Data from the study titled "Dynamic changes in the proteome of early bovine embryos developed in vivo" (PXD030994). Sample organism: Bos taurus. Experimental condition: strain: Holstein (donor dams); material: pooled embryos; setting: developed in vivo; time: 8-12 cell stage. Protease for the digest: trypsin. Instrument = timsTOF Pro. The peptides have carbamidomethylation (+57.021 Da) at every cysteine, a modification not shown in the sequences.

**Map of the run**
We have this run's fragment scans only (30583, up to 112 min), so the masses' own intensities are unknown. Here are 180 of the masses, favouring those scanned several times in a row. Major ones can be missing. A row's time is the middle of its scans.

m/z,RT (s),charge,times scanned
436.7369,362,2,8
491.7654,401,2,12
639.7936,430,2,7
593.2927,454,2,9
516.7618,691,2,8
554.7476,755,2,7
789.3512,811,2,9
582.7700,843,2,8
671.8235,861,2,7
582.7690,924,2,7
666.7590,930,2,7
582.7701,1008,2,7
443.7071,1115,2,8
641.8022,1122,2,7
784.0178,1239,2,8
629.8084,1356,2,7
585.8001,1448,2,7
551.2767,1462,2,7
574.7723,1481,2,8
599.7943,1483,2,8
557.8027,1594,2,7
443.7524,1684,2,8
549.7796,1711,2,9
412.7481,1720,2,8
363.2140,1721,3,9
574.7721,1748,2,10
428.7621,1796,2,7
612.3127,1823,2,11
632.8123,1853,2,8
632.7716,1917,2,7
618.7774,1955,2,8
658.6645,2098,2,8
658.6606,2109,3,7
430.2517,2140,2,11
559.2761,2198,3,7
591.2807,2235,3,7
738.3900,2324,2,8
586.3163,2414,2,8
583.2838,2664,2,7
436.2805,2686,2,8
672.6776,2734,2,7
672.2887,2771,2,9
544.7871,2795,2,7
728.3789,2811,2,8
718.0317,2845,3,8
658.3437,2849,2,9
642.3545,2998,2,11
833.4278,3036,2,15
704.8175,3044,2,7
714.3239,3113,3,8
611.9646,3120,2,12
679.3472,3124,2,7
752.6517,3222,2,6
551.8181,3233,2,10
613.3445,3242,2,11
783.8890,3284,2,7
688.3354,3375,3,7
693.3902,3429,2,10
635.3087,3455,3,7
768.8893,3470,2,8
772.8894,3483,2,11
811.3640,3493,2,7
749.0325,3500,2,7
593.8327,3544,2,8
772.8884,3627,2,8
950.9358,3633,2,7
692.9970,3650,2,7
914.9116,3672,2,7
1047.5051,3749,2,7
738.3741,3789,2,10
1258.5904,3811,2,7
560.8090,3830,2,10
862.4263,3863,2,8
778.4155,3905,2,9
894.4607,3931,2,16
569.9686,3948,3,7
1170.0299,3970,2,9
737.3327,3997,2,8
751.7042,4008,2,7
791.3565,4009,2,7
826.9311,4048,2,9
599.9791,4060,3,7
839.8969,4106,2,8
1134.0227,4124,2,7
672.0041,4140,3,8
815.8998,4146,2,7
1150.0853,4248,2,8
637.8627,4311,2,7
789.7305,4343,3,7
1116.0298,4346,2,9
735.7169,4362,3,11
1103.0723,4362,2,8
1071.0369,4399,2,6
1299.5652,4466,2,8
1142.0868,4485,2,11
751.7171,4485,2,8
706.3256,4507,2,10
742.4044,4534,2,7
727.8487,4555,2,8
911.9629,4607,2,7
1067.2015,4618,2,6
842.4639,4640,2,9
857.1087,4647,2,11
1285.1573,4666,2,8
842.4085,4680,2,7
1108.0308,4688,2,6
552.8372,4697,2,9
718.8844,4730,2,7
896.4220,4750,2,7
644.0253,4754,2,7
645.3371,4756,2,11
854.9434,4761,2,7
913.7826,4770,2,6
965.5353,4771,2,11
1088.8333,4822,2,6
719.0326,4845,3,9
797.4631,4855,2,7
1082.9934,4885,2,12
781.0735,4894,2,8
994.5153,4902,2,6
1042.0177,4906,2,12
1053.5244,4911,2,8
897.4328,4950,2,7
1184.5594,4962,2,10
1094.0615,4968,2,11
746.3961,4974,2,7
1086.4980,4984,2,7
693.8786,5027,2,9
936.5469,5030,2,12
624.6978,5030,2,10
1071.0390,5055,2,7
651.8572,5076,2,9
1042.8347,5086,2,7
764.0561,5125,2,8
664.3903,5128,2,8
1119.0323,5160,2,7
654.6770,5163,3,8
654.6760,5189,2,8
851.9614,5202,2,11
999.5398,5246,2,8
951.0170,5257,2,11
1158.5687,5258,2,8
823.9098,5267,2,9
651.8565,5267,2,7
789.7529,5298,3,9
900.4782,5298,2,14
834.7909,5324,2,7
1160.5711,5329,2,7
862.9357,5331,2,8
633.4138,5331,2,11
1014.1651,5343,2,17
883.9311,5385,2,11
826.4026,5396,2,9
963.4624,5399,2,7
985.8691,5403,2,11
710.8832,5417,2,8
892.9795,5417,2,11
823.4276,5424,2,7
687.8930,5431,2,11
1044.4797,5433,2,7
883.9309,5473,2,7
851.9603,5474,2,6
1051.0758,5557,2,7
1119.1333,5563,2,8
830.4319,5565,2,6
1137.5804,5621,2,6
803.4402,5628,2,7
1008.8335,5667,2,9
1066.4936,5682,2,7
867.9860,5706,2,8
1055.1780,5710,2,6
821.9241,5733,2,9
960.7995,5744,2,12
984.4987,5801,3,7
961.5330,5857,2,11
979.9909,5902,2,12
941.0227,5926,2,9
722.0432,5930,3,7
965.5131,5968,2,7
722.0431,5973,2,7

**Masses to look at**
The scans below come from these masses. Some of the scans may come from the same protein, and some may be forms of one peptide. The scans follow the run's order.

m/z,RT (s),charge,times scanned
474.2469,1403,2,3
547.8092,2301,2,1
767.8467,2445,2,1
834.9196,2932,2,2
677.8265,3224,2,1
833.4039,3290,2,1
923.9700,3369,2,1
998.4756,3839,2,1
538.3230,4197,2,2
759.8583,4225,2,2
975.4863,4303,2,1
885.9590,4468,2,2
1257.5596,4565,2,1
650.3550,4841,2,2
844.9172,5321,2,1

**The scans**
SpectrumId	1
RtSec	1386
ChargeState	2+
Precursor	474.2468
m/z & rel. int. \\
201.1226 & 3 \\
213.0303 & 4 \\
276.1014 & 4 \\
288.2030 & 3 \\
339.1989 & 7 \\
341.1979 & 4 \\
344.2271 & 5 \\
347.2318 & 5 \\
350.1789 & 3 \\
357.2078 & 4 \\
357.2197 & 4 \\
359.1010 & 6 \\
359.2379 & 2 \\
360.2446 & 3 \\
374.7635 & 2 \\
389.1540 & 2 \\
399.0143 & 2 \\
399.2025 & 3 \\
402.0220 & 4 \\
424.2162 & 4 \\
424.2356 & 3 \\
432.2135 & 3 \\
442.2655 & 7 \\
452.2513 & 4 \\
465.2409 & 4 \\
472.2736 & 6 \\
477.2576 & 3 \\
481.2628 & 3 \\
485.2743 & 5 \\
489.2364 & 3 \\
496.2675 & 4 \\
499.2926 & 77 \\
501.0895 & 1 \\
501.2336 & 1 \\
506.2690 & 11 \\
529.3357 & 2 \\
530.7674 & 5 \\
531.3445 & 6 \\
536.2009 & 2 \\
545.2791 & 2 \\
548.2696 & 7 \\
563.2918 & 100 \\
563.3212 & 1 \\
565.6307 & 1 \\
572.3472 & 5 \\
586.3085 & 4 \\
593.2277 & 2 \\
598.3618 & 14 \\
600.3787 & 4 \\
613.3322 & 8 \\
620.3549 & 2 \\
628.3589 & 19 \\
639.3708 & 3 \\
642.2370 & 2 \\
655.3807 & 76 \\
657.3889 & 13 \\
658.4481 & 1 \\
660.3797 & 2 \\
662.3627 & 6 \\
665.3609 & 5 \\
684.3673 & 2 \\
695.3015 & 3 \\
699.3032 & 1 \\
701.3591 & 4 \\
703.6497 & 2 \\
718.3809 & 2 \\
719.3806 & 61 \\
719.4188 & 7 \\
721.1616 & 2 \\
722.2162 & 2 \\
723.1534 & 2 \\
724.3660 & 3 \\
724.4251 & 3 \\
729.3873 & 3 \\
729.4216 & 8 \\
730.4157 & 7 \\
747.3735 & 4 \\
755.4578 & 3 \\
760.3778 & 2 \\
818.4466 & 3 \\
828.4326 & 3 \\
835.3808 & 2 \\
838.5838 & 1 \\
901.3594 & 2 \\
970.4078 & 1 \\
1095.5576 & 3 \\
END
Peptide: EVGVGM[Oxidation]ALR
Confidence: 99%
From: Fatty acid-binding protein 5 (FABP5, P55052)
Fragment matches: {"y5": 563.2918, "y5-CH4SO": 499.2926, "y7-CH4SO": 655.3807, "y7": 719.3806, "y6-CH4SO": 598.3618, "y4": 506.2690, "y6": 662.3627, "internal-GM[Oxidation]A": 276.1014, "b5-H2O": 424.2162, "parent-H2O(2+)": 465.2409, "a2": 201.1226, "y2": 288.2030, "y8": 818.4466, "y4-NH3": 489.2364, "y3": 359.2379}

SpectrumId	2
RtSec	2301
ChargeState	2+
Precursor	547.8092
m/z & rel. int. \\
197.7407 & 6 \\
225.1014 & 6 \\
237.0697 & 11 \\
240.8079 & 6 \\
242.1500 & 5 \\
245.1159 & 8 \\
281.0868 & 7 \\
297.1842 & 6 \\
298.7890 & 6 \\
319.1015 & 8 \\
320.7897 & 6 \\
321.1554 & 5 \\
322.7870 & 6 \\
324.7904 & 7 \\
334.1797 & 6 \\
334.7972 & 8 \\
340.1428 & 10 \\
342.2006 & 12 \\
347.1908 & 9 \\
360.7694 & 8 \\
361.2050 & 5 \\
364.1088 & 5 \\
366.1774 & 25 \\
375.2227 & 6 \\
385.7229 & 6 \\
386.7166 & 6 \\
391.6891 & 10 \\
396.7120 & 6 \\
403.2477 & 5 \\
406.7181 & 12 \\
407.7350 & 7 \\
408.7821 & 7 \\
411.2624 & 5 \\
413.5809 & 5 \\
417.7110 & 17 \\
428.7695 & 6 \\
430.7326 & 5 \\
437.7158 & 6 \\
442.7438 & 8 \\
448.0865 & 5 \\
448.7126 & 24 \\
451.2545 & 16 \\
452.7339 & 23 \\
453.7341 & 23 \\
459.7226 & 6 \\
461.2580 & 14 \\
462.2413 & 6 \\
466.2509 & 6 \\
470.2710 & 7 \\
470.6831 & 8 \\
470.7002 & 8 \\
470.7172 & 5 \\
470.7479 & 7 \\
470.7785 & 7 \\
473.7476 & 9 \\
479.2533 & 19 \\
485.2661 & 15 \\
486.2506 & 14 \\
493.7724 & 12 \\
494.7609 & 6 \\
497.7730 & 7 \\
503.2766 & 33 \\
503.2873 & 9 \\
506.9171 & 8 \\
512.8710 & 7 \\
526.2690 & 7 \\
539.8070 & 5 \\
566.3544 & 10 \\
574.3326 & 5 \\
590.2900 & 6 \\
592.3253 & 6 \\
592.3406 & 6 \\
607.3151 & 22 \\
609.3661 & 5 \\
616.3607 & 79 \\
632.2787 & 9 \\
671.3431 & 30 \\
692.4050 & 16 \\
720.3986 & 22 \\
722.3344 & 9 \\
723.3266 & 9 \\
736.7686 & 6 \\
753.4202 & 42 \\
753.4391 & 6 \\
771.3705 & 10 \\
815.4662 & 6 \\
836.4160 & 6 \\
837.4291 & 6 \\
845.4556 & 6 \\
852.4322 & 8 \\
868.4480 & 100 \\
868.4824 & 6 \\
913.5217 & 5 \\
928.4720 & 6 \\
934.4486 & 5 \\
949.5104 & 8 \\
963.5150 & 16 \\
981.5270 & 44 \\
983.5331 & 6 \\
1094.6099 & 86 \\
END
Peptide: LLDHLQLDK
Confidence: 99%
From: Maspardin (SPG21, Q8MJJ1)
Fragment matches: {"y7": 868.4480, "parent": 1094.6099, "y5": 616.3607, "y8": 981.5270, "y6": 753.4202, "y4": 503.2766, "internal-LDH": 366.1774, "b6": 720.3986, "b4": 479.2533, "a6": 692.4050, "y8-H2O": 963.5150, "y4-H2O": 485.2661, "y4-NH3": 486.2506, "b3": 342.2006, "y2-NH3": 245.1159, "y3": 375.2227, "b8-NH3(2+)": 466.2509, "b5": 592.3406, "b7-H2O": 815.4662, "b5-H2O": 574.3326}

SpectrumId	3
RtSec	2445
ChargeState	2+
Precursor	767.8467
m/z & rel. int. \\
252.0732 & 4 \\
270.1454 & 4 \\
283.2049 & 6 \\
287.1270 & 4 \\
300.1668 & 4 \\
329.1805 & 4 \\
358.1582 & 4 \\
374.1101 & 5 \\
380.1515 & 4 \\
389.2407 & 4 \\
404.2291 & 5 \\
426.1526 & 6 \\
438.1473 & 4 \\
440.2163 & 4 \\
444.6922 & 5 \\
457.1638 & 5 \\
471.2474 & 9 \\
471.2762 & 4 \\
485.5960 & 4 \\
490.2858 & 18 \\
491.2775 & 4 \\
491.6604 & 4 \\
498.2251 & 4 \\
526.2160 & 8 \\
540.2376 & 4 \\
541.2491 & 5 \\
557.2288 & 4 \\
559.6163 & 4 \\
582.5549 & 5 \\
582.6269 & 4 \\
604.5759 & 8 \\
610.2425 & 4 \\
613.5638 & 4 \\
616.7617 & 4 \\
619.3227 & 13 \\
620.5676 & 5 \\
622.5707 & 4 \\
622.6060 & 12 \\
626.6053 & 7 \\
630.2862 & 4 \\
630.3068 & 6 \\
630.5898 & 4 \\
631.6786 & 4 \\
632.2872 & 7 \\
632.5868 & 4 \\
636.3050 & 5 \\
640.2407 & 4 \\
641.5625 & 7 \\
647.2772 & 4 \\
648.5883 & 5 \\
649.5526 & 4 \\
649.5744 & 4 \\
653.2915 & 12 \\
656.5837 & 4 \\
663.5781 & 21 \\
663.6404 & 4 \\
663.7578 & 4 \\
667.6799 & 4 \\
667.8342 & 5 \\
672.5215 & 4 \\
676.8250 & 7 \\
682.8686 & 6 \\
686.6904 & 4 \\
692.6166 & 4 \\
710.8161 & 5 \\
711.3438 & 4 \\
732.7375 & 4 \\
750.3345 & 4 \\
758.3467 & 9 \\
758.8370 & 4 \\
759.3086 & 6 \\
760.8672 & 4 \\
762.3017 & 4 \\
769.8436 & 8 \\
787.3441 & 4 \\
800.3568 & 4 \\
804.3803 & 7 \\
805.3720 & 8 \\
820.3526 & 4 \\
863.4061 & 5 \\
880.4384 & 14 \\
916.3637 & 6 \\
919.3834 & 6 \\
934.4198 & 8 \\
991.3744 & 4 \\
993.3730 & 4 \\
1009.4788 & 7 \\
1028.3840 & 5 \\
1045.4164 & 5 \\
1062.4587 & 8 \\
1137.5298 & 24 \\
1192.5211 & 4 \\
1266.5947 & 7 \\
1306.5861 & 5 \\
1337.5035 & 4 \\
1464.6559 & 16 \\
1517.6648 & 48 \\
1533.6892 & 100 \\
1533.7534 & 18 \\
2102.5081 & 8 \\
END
Peptide: DPGQQENFETELK
Confidence: 99%
From: ADAM like decysin 1 (ADAMDEC1, A0AAA9SJC3)
Fragment matches: {"y9": 1137.5298, "y4": 490.2858, "y7": 880.4384, "y5": 619.3227, "y11-NH3(2+)": 653.2915, "b5": 526.2160, "y8": 1009.4788, "b8": 916.3637, "y7-NH3": 863.4061, "b9": 1045.4164, "b9-NH3": 1028.3840, "y3": 389.2407, "b4-H2O": 380.1515, "parent-H2O(2+)": 758.8370, "a5": 498.2251}

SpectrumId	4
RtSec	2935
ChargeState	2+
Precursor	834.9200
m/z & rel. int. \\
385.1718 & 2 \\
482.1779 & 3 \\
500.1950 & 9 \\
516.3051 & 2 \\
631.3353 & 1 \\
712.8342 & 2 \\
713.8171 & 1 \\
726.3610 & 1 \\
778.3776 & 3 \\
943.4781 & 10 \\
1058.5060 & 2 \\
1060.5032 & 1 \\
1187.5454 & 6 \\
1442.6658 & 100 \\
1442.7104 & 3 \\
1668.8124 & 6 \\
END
Peptide: IIPSAEDPSQDIVER
Confidence: 99%
From: Joining chain of multimeric IgA and IgM (JCHAIN, A0AAA9SFD8)
Fragment matches: {"y13": 1442.6658, "y8": 943.4781, "internal-PSAED": 500.1950, "y10": 1187.5454, "y14(2+)": 778.3776, "y9": 1058.5060, "y4": 516.3051, "y13-H2O(2+)": 712.8342, "internal-PSAE": 385.1718, "b7": 726.3610, "y5": 631.3353}

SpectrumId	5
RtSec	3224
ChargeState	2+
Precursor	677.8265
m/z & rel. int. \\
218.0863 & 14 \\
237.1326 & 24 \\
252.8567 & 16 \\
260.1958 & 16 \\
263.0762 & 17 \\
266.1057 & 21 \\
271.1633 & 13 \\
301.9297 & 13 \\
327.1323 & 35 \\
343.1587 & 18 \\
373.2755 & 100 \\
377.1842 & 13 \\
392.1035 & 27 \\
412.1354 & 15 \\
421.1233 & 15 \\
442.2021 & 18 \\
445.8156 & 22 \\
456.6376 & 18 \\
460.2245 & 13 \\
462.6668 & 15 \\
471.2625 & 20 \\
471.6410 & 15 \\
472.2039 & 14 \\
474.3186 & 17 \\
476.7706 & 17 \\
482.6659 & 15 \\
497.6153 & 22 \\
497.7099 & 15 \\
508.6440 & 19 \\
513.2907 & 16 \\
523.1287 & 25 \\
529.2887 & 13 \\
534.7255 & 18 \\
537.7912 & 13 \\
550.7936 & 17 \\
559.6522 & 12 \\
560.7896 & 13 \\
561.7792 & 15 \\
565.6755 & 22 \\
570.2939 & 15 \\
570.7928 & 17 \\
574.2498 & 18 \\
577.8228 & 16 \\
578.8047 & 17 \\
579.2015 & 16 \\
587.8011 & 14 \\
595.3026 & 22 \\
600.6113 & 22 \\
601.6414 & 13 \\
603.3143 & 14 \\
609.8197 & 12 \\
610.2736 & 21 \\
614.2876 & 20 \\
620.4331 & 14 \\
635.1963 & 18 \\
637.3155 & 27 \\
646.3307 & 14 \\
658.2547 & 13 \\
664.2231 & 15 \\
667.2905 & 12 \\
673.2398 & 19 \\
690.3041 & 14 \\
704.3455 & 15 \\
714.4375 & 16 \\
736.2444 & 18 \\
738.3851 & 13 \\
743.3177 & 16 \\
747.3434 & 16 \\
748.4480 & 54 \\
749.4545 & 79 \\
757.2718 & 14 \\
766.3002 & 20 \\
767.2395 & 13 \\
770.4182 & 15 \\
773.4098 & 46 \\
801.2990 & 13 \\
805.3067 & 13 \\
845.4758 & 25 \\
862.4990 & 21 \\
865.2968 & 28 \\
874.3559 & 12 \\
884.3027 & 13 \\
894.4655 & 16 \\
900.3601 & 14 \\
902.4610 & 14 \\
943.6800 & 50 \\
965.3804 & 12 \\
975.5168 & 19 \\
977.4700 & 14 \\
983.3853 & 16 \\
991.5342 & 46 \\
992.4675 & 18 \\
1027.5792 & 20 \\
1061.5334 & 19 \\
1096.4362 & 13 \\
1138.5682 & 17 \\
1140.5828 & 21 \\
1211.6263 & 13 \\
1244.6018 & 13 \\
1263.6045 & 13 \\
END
Peptide: TDM[Oxidation]ENEFVIIK
Confidence: 99%
From: Keratin, type II cytoskeletal 8 (KRT8, P05786) (or a close relative)
Fragment matches: {"y3": 373.2755, "y6": 748.4480, "y8": 991.5342, "b7-H2O": 865.2968, "y7-NH3": 845.4758, "y7": 862.4990, "b6": 736.2444, "y9": 1138.5682, "y2": 260.1958, "y9-H2O(2+)": 560.7896}

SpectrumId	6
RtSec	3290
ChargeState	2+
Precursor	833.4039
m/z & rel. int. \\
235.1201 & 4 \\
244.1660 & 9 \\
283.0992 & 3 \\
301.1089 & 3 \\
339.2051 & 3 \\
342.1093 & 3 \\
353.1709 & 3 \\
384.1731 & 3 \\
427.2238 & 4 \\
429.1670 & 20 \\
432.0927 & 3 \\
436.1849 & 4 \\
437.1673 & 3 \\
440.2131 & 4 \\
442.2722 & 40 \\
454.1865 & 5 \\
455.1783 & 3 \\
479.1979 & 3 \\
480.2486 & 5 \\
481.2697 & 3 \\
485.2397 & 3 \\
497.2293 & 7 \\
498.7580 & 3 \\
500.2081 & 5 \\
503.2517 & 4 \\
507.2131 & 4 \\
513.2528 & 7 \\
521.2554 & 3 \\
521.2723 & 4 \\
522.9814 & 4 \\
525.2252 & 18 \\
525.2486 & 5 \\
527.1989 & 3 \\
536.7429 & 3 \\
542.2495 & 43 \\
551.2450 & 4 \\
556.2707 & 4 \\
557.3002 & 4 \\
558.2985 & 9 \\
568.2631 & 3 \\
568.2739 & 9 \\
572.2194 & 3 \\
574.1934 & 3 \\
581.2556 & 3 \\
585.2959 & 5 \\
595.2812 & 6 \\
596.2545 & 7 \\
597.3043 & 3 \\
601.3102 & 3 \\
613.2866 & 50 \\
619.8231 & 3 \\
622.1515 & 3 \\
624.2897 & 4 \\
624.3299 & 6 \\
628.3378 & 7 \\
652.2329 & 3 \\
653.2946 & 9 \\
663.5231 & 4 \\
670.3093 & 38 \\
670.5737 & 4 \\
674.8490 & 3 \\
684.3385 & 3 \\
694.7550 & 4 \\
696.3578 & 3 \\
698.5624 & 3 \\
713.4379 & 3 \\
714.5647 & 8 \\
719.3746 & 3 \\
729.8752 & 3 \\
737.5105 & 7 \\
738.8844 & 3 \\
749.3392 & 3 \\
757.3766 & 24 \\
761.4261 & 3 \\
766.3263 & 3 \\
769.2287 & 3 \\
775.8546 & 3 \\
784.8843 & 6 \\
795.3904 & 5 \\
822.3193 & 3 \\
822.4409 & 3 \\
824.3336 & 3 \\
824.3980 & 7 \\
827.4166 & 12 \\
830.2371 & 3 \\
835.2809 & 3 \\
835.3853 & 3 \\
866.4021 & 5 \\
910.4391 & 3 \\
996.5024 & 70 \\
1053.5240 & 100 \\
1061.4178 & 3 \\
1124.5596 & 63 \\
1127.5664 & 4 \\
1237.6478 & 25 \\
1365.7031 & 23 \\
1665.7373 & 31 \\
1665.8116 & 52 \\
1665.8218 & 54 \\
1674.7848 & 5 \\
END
Peptide: DGGAQLAGPAAEADPLGR
Confidence: 99%
From: E3 ubiquitin-protein ligase RNF114 (RNF114, Q4U5R4)
Fragment matches: {"y11": 1053.5240, "y10": 996.5024, "y12": 1124.5596, "parent": 1665.8116, "b7": 613.2866, "b6": 542.2495, "y4": 442.2722, "b8": 670.3093, "y13": 1237.6478, "y7": 757.3766, "y14": 1365.7031, "b5": 429.1670, "b6-NH3": 525.2252, "b8-NH3": 653.2946, "parent-H2O(2+)": 824.3980, "b7-NH3": 596.2545, "y6": 628.3378, "b7-H2O": 595.2812, "a7": 585.2959, "y5": 557.3002, "internal-PAAEA": 440.2131, "b9-H2O": 749.3392, "y10(2+)": 498.7580, "b4-H2O": 283.0992, "b4": 301.1089, "y14-NH3(2+)": 674.8490}

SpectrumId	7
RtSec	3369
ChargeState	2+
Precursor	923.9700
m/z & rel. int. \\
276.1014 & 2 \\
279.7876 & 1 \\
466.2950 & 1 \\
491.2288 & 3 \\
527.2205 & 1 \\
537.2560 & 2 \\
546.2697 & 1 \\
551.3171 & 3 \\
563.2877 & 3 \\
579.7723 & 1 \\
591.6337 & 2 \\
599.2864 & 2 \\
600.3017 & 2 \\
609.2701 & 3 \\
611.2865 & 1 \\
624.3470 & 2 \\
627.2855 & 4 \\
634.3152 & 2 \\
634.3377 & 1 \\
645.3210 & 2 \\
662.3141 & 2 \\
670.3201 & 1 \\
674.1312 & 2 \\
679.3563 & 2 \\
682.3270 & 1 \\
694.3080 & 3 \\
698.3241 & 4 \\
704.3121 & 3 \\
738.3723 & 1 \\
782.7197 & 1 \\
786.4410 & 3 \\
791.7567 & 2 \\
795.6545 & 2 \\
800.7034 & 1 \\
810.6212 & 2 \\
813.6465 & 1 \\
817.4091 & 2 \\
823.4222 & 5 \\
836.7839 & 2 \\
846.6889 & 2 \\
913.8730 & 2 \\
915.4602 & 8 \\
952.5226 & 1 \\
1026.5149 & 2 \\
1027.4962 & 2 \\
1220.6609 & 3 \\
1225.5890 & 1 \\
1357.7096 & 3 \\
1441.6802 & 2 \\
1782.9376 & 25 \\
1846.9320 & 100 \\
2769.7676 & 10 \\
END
Peptide: GAM[Oxidation]LTHANIVSNASGFLK
Confidence: 90%
From: Long-chain-fatty-acid--CoA ligase (ACSL5, A0AAA9U1A1)
Fragment matches: {"parent": 1846.9320, "parent-NH3(2+)": 915.4602, "y8": 823.4222, "b7": 698.3241, "b6": 627.2855, "y5": 551.3171, "b6-H2O": 609.2701, "y15(2+)": 786.4410, "y12": 1220.6609, "y13": 1357.7096, "b6-CH4SO": 563.2877, "b3": 276.1014, "y13(2+)": 679.3563, "b12": 1225.5890}

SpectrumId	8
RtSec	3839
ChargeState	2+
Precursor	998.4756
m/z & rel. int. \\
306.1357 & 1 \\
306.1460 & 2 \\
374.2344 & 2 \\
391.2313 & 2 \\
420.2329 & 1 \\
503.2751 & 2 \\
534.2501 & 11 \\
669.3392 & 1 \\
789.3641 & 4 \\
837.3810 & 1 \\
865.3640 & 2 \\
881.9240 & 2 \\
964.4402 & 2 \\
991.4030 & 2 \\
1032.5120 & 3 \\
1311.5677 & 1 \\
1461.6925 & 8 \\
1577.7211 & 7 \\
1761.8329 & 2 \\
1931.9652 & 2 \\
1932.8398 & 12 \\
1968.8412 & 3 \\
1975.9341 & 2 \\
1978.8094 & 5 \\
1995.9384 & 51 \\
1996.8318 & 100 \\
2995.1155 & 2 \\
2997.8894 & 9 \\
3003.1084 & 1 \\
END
Peptide: YAAIDPSM[Oxidation]VSAEELEVQK
Confidence: 90%
From: Maspardin (SPG21, Q8MJJ1)
Fragment matches: {"parent": 1995.9384, "b5": 534.2501, "y14": 1577.7211, "y14(2+)": 789.3641, "y9": 1032.5120, "y3": 374.2344, "y16": 1761.8329, "b9": 964.4402, "y4": 503.2751, "b3": 306.1460, "b8": 865.3640, "y15-NH3(2+)": 837.3810}

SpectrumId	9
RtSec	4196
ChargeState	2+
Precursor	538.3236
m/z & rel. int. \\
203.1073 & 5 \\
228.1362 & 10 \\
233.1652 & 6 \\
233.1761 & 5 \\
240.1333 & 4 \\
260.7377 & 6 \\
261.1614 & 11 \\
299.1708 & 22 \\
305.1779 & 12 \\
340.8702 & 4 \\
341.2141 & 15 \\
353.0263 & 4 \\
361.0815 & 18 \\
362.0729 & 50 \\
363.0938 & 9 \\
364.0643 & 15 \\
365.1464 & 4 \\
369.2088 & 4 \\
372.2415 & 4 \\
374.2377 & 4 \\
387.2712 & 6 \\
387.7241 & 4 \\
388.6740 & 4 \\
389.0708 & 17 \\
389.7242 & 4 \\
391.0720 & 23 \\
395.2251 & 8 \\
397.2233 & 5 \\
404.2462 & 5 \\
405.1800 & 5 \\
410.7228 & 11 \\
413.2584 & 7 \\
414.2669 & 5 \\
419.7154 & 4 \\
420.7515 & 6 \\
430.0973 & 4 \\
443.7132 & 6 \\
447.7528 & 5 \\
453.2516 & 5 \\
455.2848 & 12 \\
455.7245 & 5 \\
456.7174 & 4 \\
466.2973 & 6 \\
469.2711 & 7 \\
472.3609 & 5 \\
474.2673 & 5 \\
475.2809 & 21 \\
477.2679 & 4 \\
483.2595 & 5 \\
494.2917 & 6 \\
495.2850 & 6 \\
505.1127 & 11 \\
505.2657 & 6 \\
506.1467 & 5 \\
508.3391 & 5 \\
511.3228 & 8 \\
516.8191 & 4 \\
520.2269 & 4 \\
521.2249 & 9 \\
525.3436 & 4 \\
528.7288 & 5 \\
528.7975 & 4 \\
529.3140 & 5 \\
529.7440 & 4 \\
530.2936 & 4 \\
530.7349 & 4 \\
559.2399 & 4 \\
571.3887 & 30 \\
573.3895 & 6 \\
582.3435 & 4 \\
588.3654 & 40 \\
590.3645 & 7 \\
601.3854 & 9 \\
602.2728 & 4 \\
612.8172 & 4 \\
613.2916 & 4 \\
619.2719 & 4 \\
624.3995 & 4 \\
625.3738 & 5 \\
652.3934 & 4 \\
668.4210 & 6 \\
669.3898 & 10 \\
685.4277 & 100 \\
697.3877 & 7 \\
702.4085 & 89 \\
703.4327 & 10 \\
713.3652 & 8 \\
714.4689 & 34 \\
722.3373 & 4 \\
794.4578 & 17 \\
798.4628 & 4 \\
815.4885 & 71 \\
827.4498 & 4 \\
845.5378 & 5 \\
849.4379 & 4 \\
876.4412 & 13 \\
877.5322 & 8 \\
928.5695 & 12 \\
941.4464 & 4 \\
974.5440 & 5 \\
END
Peptide: FLLNLAVASK
Confidence: 99%
From: Long-chain-fatty-acid--CoA ligase (ACSL5, A0AAA9U1A1)
Fragment matches: {"y7": 702.4085, "y8": 815.4885, "y6": 588.3654, "y5": 475.2809, "internal-LLN": 341.2141, "y9": 928.5695, "y3": 305.1779, "a2": 233.1652, "parent-H2O(2+)": 529.3140, "y4": 404.2462, "b3": 374.2377, "y8-NH3": 798.4628}

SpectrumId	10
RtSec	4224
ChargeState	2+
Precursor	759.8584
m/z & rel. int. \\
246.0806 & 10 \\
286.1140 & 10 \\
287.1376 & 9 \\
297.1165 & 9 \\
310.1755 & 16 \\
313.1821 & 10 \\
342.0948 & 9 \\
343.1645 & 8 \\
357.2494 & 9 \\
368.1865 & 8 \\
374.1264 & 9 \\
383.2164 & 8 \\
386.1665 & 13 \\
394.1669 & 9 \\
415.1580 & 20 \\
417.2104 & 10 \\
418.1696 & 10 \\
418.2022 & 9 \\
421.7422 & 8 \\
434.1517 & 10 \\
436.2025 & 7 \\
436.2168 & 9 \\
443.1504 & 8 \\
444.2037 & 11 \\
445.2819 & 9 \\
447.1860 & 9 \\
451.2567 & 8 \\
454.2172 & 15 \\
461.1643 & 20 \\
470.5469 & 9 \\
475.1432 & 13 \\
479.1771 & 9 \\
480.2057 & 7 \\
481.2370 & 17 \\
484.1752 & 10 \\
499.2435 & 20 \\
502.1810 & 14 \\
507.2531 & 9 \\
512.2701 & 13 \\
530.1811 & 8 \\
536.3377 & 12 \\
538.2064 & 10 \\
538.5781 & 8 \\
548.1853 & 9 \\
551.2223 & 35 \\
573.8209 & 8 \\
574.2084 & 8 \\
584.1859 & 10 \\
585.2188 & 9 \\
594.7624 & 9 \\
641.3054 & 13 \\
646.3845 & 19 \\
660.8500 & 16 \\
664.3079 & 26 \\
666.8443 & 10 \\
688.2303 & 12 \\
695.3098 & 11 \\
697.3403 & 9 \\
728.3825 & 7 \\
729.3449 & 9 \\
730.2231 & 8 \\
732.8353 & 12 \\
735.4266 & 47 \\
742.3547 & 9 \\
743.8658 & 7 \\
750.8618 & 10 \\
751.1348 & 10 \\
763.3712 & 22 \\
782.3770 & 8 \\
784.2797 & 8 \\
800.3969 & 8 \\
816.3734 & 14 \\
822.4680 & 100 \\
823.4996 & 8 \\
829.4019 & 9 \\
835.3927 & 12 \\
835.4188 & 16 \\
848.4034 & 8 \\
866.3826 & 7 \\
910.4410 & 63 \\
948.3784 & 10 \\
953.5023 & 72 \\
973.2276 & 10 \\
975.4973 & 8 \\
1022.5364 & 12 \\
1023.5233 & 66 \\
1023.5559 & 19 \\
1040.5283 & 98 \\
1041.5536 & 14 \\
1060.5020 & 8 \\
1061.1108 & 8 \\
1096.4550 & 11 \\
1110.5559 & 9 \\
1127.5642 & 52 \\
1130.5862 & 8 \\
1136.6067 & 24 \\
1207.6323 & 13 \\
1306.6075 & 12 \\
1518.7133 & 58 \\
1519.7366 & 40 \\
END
Peptide: EDFSSMSAQLLYK
Confidence: 99%
From: Rabankyrin-5 (ANKFY1, A0A3Q1MD15)
Fragment matches: {"y7": 822.4680, "y9": 1040.5283, "y8": 953.5023, "y9-NH3": 1023.5233, "y10": 1127.5642, "y6": 735.4266, "b4-H2O": 461.1643, "y2": 310.1755, "y9-NH3(2+)": 512.2701, "y9-H2O": 1022.5364, "y4": 536.3377, "b10": 1096.4550, "internal-MSAQ": 418.1696, "parent-H2O(2+)": 750.8618, "internal-AQL": 313.1821, "b4": 479.1771, "y10-NH3": 1110.5559, "b5-H2O": 548.1853, "b3-H2O": 374.1264, "b7": 784.2797}

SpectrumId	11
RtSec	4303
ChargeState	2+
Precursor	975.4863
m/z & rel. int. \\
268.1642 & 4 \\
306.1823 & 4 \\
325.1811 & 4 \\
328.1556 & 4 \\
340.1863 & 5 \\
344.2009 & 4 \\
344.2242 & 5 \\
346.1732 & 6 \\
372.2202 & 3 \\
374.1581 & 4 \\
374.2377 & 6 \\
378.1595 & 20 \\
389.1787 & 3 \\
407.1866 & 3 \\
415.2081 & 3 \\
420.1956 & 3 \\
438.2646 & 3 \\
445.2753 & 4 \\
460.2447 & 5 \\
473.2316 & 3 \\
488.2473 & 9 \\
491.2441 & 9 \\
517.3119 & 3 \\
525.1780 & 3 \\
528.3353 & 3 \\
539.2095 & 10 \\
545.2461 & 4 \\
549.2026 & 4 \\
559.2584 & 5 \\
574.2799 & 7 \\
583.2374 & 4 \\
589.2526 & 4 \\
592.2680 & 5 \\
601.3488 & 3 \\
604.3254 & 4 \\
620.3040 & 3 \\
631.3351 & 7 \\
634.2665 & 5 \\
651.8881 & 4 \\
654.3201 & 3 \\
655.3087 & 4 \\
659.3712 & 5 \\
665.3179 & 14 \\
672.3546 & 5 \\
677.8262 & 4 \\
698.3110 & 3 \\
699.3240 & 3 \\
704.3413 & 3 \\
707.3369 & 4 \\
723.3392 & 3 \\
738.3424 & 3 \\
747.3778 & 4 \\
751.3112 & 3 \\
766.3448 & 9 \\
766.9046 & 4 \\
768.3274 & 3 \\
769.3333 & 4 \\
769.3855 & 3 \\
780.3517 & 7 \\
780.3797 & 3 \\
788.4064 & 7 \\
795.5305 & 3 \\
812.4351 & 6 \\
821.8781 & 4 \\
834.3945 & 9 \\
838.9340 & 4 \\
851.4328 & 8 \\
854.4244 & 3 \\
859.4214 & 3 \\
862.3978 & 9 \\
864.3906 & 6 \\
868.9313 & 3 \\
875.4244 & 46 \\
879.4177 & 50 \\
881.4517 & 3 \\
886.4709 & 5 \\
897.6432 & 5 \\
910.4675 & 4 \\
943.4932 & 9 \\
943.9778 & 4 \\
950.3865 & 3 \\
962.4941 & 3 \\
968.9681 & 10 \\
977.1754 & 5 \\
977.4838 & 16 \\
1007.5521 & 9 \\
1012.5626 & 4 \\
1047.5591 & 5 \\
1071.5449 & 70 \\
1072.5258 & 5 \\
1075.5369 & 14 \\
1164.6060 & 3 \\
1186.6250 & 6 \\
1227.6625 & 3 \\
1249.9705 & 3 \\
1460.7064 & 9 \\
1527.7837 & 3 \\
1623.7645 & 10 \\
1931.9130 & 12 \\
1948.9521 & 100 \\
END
Peptide: VDYIM[Oxidation]QLPVPM[Oxidation]DAALNK
Confidence: 99%
From: Ubiquitin carboxyl-terminal hydrolase (USP5, F1N3P2)
Fragment matches: {"y10": 1071.5449, "b7": 879.4177, "y8": 875.4244, "b3": 378.1595, "b9": 1075.5369, "internal-DYIM[Oxidation]": 539.2095, "b6": 766.3448, "b7-NH3": 862.3978, "b4": 491.2441, "a7": 851.4328, "y6": 631.3351, "b5-CH4SO": 574.2799, "y3": 374.2377, "y4": 445.2753, "b4-H2O": 473.2316, "internal-QLPV": 438.2646, "a6": 738.3424, "y15-H2O(2+)": 859.4214}

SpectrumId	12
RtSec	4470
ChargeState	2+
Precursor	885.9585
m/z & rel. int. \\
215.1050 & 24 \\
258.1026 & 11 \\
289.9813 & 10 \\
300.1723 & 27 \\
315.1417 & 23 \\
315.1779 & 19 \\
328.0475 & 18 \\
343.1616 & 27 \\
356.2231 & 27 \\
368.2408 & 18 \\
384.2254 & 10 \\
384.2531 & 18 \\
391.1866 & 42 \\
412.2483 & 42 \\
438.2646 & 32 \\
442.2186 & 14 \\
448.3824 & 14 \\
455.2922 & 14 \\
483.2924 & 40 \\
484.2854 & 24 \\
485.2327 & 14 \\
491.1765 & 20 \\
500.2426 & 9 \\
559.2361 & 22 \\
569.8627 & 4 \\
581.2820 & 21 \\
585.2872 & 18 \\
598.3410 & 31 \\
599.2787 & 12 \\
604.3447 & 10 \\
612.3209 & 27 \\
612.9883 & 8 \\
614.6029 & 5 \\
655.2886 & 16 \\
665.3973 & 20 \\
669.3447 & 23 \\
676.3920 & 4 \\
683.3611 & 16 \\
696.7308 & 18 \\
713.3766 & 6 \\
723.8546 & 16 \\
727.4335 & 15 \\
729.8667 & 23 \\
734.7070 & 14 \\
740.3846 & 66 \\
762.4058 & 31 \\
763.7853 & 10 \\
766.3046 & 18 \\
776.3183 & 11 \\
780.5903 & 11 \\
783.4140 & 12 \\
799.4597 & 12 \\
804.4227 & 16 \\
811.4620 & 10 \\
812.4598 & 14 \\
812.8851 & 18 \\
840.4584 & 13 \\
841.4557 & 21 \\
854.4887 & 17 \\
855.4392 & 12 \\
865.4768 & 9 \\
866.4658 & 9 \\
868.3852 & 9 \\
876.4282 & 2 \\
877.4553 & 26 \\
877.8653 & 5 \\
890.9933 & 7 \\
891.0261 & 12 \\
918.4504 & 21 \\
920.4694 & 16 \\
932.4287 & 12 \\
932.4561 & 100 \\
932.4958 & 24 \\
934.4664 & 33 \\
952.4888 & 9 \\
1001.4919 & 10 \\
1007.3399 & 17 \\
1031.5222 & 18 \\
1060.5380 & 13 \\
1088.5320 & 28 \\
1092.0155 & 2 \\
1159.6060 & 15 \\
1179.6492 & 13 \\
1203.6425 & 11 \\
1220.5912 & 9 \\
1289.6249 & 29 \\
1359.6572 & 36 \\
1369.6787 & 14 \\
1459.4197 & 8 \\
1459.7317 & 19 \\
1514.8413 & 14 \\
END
Peptide: VAGALAEAGVGLEEITDR
Confidence: 90%
From: Triokinase/FMN cyclase (TKFC, Q58DK4)
Fragment matches: {"y8": 932.4561, "b9": 740.3846, "y3": 391.1866, "b5": 412.2483, "b6": 483.2924, "y13": 1359.6572, "y10": 1088.5320, "b7": 612.3209, "parent-NH3(2+)": 877.4553, "y9": 1031.5222, "a5": 384.2531, "b8": 683.3611, "a6": 455.2922, "internal-EAG": 258.1026}

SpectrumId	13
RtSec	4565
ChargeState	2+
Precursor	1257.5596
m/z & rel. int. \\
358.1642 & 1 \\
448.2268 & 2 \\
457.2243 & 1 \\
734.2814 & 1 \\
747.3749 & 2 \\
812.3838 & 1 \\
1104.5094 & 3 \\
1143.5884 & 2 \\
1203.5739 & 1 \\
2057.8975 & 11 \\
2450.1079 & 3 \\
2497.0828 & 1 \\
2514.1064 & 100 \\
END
Peptide: LEDVPDM[Oxidation]NYFAVNNEGEICIR
Confidence: 90%
From: Long-chain-fatty-acid--CoA ligase (ACSL5, A0AAA9U1A1)
Fragment matches: {"parent": 2514.1064, "y17": 2057.8975, "y9": 1104.5094, "y3": 448.2268, "y6": 747.3749, "y10": 1203.5739, "b4": 457.2243, "b3": 358.1642}

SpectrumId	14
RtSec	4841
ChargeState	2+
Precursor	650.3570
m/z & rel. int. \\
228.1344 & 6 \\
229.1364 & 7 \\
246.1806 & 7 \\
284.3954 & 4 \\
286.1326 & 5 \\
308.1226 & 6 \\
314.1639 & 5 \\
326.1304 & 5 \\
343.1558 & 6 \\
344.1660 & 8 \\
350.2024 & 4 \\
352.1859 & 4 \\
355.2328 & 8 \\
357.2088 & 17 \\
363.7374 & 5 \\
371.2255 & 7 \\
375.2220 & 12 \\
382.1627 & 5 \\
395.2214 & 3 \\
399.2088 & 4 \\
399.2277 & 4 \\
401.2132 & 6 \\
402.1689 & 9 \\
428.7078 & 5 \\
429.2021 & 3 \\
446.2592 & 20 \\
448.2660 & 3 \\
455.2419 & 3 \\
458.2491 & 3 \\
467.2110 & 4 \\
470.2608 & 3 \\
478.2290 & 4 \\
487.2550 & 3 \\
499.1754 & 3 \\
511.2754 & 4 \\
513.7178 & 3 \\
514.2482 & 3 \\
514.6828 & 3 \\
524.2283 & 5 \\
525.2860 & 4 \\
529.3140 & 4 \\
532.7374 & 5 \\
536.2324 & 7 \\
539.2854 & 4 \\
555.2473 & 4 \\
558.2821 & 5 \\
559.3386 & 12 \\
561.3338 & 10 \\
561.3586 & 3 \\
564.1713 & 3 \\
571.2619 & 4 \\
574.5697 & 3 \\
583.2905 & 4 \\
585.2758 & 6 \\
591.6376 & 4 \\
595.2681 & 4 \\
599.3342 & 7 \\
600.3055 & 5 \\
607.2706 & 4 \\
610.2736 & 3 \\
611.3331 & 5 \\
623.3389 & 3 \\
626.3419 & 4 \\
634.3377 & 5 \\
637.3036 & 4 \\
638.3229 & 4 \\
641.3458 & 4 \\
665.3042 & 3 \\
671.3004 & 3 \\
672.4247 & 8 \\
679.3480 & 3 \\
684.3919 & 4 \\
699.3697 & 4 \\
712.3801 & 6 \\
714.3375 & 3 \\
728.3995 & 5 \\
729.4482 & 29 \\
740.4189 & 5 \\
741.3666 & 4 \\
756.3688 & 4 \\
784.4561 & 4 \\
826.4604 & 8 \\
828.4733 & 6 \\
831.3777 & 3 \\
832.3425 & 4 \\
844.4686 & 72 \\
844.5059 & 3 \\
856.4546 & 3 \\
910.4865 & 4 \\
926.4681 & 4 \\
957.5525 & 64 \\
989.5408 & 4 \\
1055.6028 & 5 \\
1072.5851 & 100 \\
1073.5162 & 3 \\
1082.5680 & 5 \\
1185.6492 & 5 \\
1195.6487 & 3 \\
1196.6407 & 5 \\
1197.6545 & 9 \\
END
Peptide: NLDLDGIIAEVK
Confidence: 99%
From: Keratin, type II cytoskeletal 8 (KRT8, P05786) (or a close relative)
Fragment matches: {"y10": 1072.5851, "y8": 844.4686, "y9": 957.5525, "y7": 729.4482, "y4": 446.2592, "y3-H2O": 357.2088, "y3": 375.2220, "y5": 559.3386, "y6": 672.4247, "internal-GIIA": 355.2328, "y8-H2O": 826.4604, "y2": 246.1806, "b2": 228.1344, "b3": 343.1558, "y11": 1185.6492, "b3-NH3": 326.1304, "parent-H2O(2+)": 641.3458, "b7": 741.3666, "b5": 571.2619, "b6-H2O": 610.2736}

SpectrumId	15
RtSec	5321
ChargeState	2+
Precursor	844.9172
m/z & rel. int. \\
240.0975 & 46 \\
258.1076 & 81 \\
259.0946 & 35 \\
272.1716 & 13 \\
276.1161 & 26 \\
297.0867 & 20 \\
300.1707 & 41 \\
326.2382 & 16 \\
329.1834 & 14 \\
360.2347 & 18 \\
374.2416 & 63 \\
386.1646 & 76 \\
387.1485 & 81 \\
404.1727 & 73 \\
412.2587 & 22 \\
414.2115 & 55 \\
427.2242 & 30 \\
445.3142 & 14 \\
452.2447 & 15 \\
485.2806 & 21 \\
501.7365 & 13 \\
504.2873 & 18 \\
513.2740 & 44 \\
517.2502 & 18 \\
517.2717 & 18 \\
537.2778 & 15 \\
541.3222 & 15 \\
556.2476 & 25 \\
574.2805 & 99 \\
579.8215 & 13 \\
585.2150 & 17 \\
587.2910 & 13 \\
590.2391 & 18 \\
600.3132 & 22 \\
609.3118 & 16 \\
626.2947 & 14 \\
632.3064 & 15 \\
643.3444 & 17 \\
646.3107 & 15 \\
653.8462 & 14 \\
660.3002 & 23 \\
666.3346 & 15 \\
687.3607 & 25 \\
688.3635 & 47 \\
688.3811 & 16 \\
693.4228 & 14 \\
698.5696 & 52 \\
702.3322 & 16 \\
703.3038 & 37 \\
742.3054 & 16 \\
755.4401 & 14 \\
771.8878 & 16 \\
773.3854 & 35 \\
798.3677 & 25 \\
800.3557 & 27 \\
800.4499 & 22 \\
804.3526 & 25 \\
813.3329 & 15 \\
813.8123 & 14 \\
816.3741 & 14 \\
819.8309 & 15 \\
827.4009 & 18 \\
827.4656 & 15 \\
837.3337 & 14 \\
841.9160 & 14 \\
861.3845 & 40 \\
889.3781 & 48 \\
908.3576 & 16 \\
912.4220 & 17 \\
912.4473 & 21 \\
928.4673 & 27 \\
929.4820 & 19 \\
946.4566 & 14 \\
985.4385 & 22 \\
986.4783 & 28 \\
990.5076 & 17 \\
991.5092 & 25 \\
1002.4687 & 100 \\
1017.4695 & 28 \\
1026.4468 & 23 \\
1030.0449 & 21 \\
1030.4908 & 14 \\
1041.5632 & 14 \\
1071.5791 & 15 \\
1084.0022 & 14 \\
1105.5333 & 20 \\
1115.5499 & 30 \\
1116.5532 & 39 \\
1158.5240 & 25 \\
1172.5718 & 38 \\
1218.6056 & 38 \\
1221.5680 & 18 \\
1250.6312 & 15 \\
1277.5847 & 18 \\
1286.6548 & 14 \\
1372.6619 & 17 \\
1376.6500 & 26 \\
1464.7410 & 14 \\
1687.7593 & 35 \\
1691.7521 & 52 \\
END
Peptide: LWNVSCELLGIQQE
Confidence: 99%
From: NADP-retinol dehydrogenase (RDH12, A0AAA9TH63)
Fragment matches: {"b8": 1002.4687, "y5": 574.2805, "y2-H2O": 258.1076, "y3-NH3": 387.1485, "y3-H2O": 386.1646, "y3": 404.1727, "b3": 414.2115, "b7": 889.3781, "b4": 513.2740, "b2": 300.1707, "a7": 861.3845, "b9 iso1": 1116.5532, "b10": 1172.5718, "y2-NH3": 259.0946, "b9": 1115.5499, "y2": 276.1161, "y10-H2O": 1158.5240, "y6": 687.3607, "y7": 800.4499, "b8-NH3": 985.4385, "b5": 600.3132, "y8": 929.4820, "y4": 517.2717, "y12-NH3": 1372.6619, "a2": 272.1716}

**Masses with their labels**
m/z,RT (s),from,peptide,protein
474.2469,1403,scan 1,EVGVGM[Oxidation]ALR,FABP5
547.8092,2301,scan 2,LLDHLQLDK,SPG21
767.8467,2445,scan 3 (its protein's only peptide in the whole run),DPGQQENFETELK,ADAMDEC1 (rests on one peptide)
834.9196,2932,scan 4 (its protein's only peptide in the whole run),IIPSAEDPSQDIVER,JCHAIN (rests on one peptide)
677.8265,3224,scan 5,TDM[Oxidation]ENEFVIIK,KRT8 (or a close relative)
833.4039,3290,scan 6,DGGAQLAGPAAEADPLGR,RNF114
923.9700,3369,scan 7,GAM[Oxidation]LTHANIVSNASGFLK,ACSL5
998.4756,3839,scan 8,YAAIDPSM[Oxidation]VSAEELEVQK,SPG21
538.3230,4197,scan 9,FLLNLAVASK,ACSL5
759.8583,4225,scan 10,EDFSSMSAQLLYK,ANKFY1
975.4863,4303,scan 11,VDYIM[Oxidation]QLPVPM[Oxidation]DAALNK,USP5
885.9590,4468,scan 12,VAGALAEAGVGLEEITDR,TKFC
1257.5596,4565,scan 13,LEDVPDM[Oxidation]NYFAVNNEGEICIR,ACSL5
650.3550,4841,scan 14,NLDLDGIIAEVK,KRT8 (or a close relative)
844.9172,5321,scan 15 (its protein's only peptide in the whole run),LWNVSCELLGIQQE,RDH12 (rests on one peptide)

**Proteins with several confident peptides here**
- Scans 2 and 8: 2 peptides of Maspardin (SPG21, Q8MJJ1). These scans cover residues 94-102 and 281-298 of its 308 residues.
- Scans 5 and 14: 2 peptides of Keratin, type II cytoskeletal 8 (KRT8, P05786). These scans cover residues 194-204 and 260-271 of its 478 residues.
- Scans 7, 9 and 13: 3 peptides of Long-chain-fatty-acid--CoA ligase (ACSL5, A0AAA9U1A1). These scans cover residues 303-320, 406-415 and 509-529 of its 716 residues.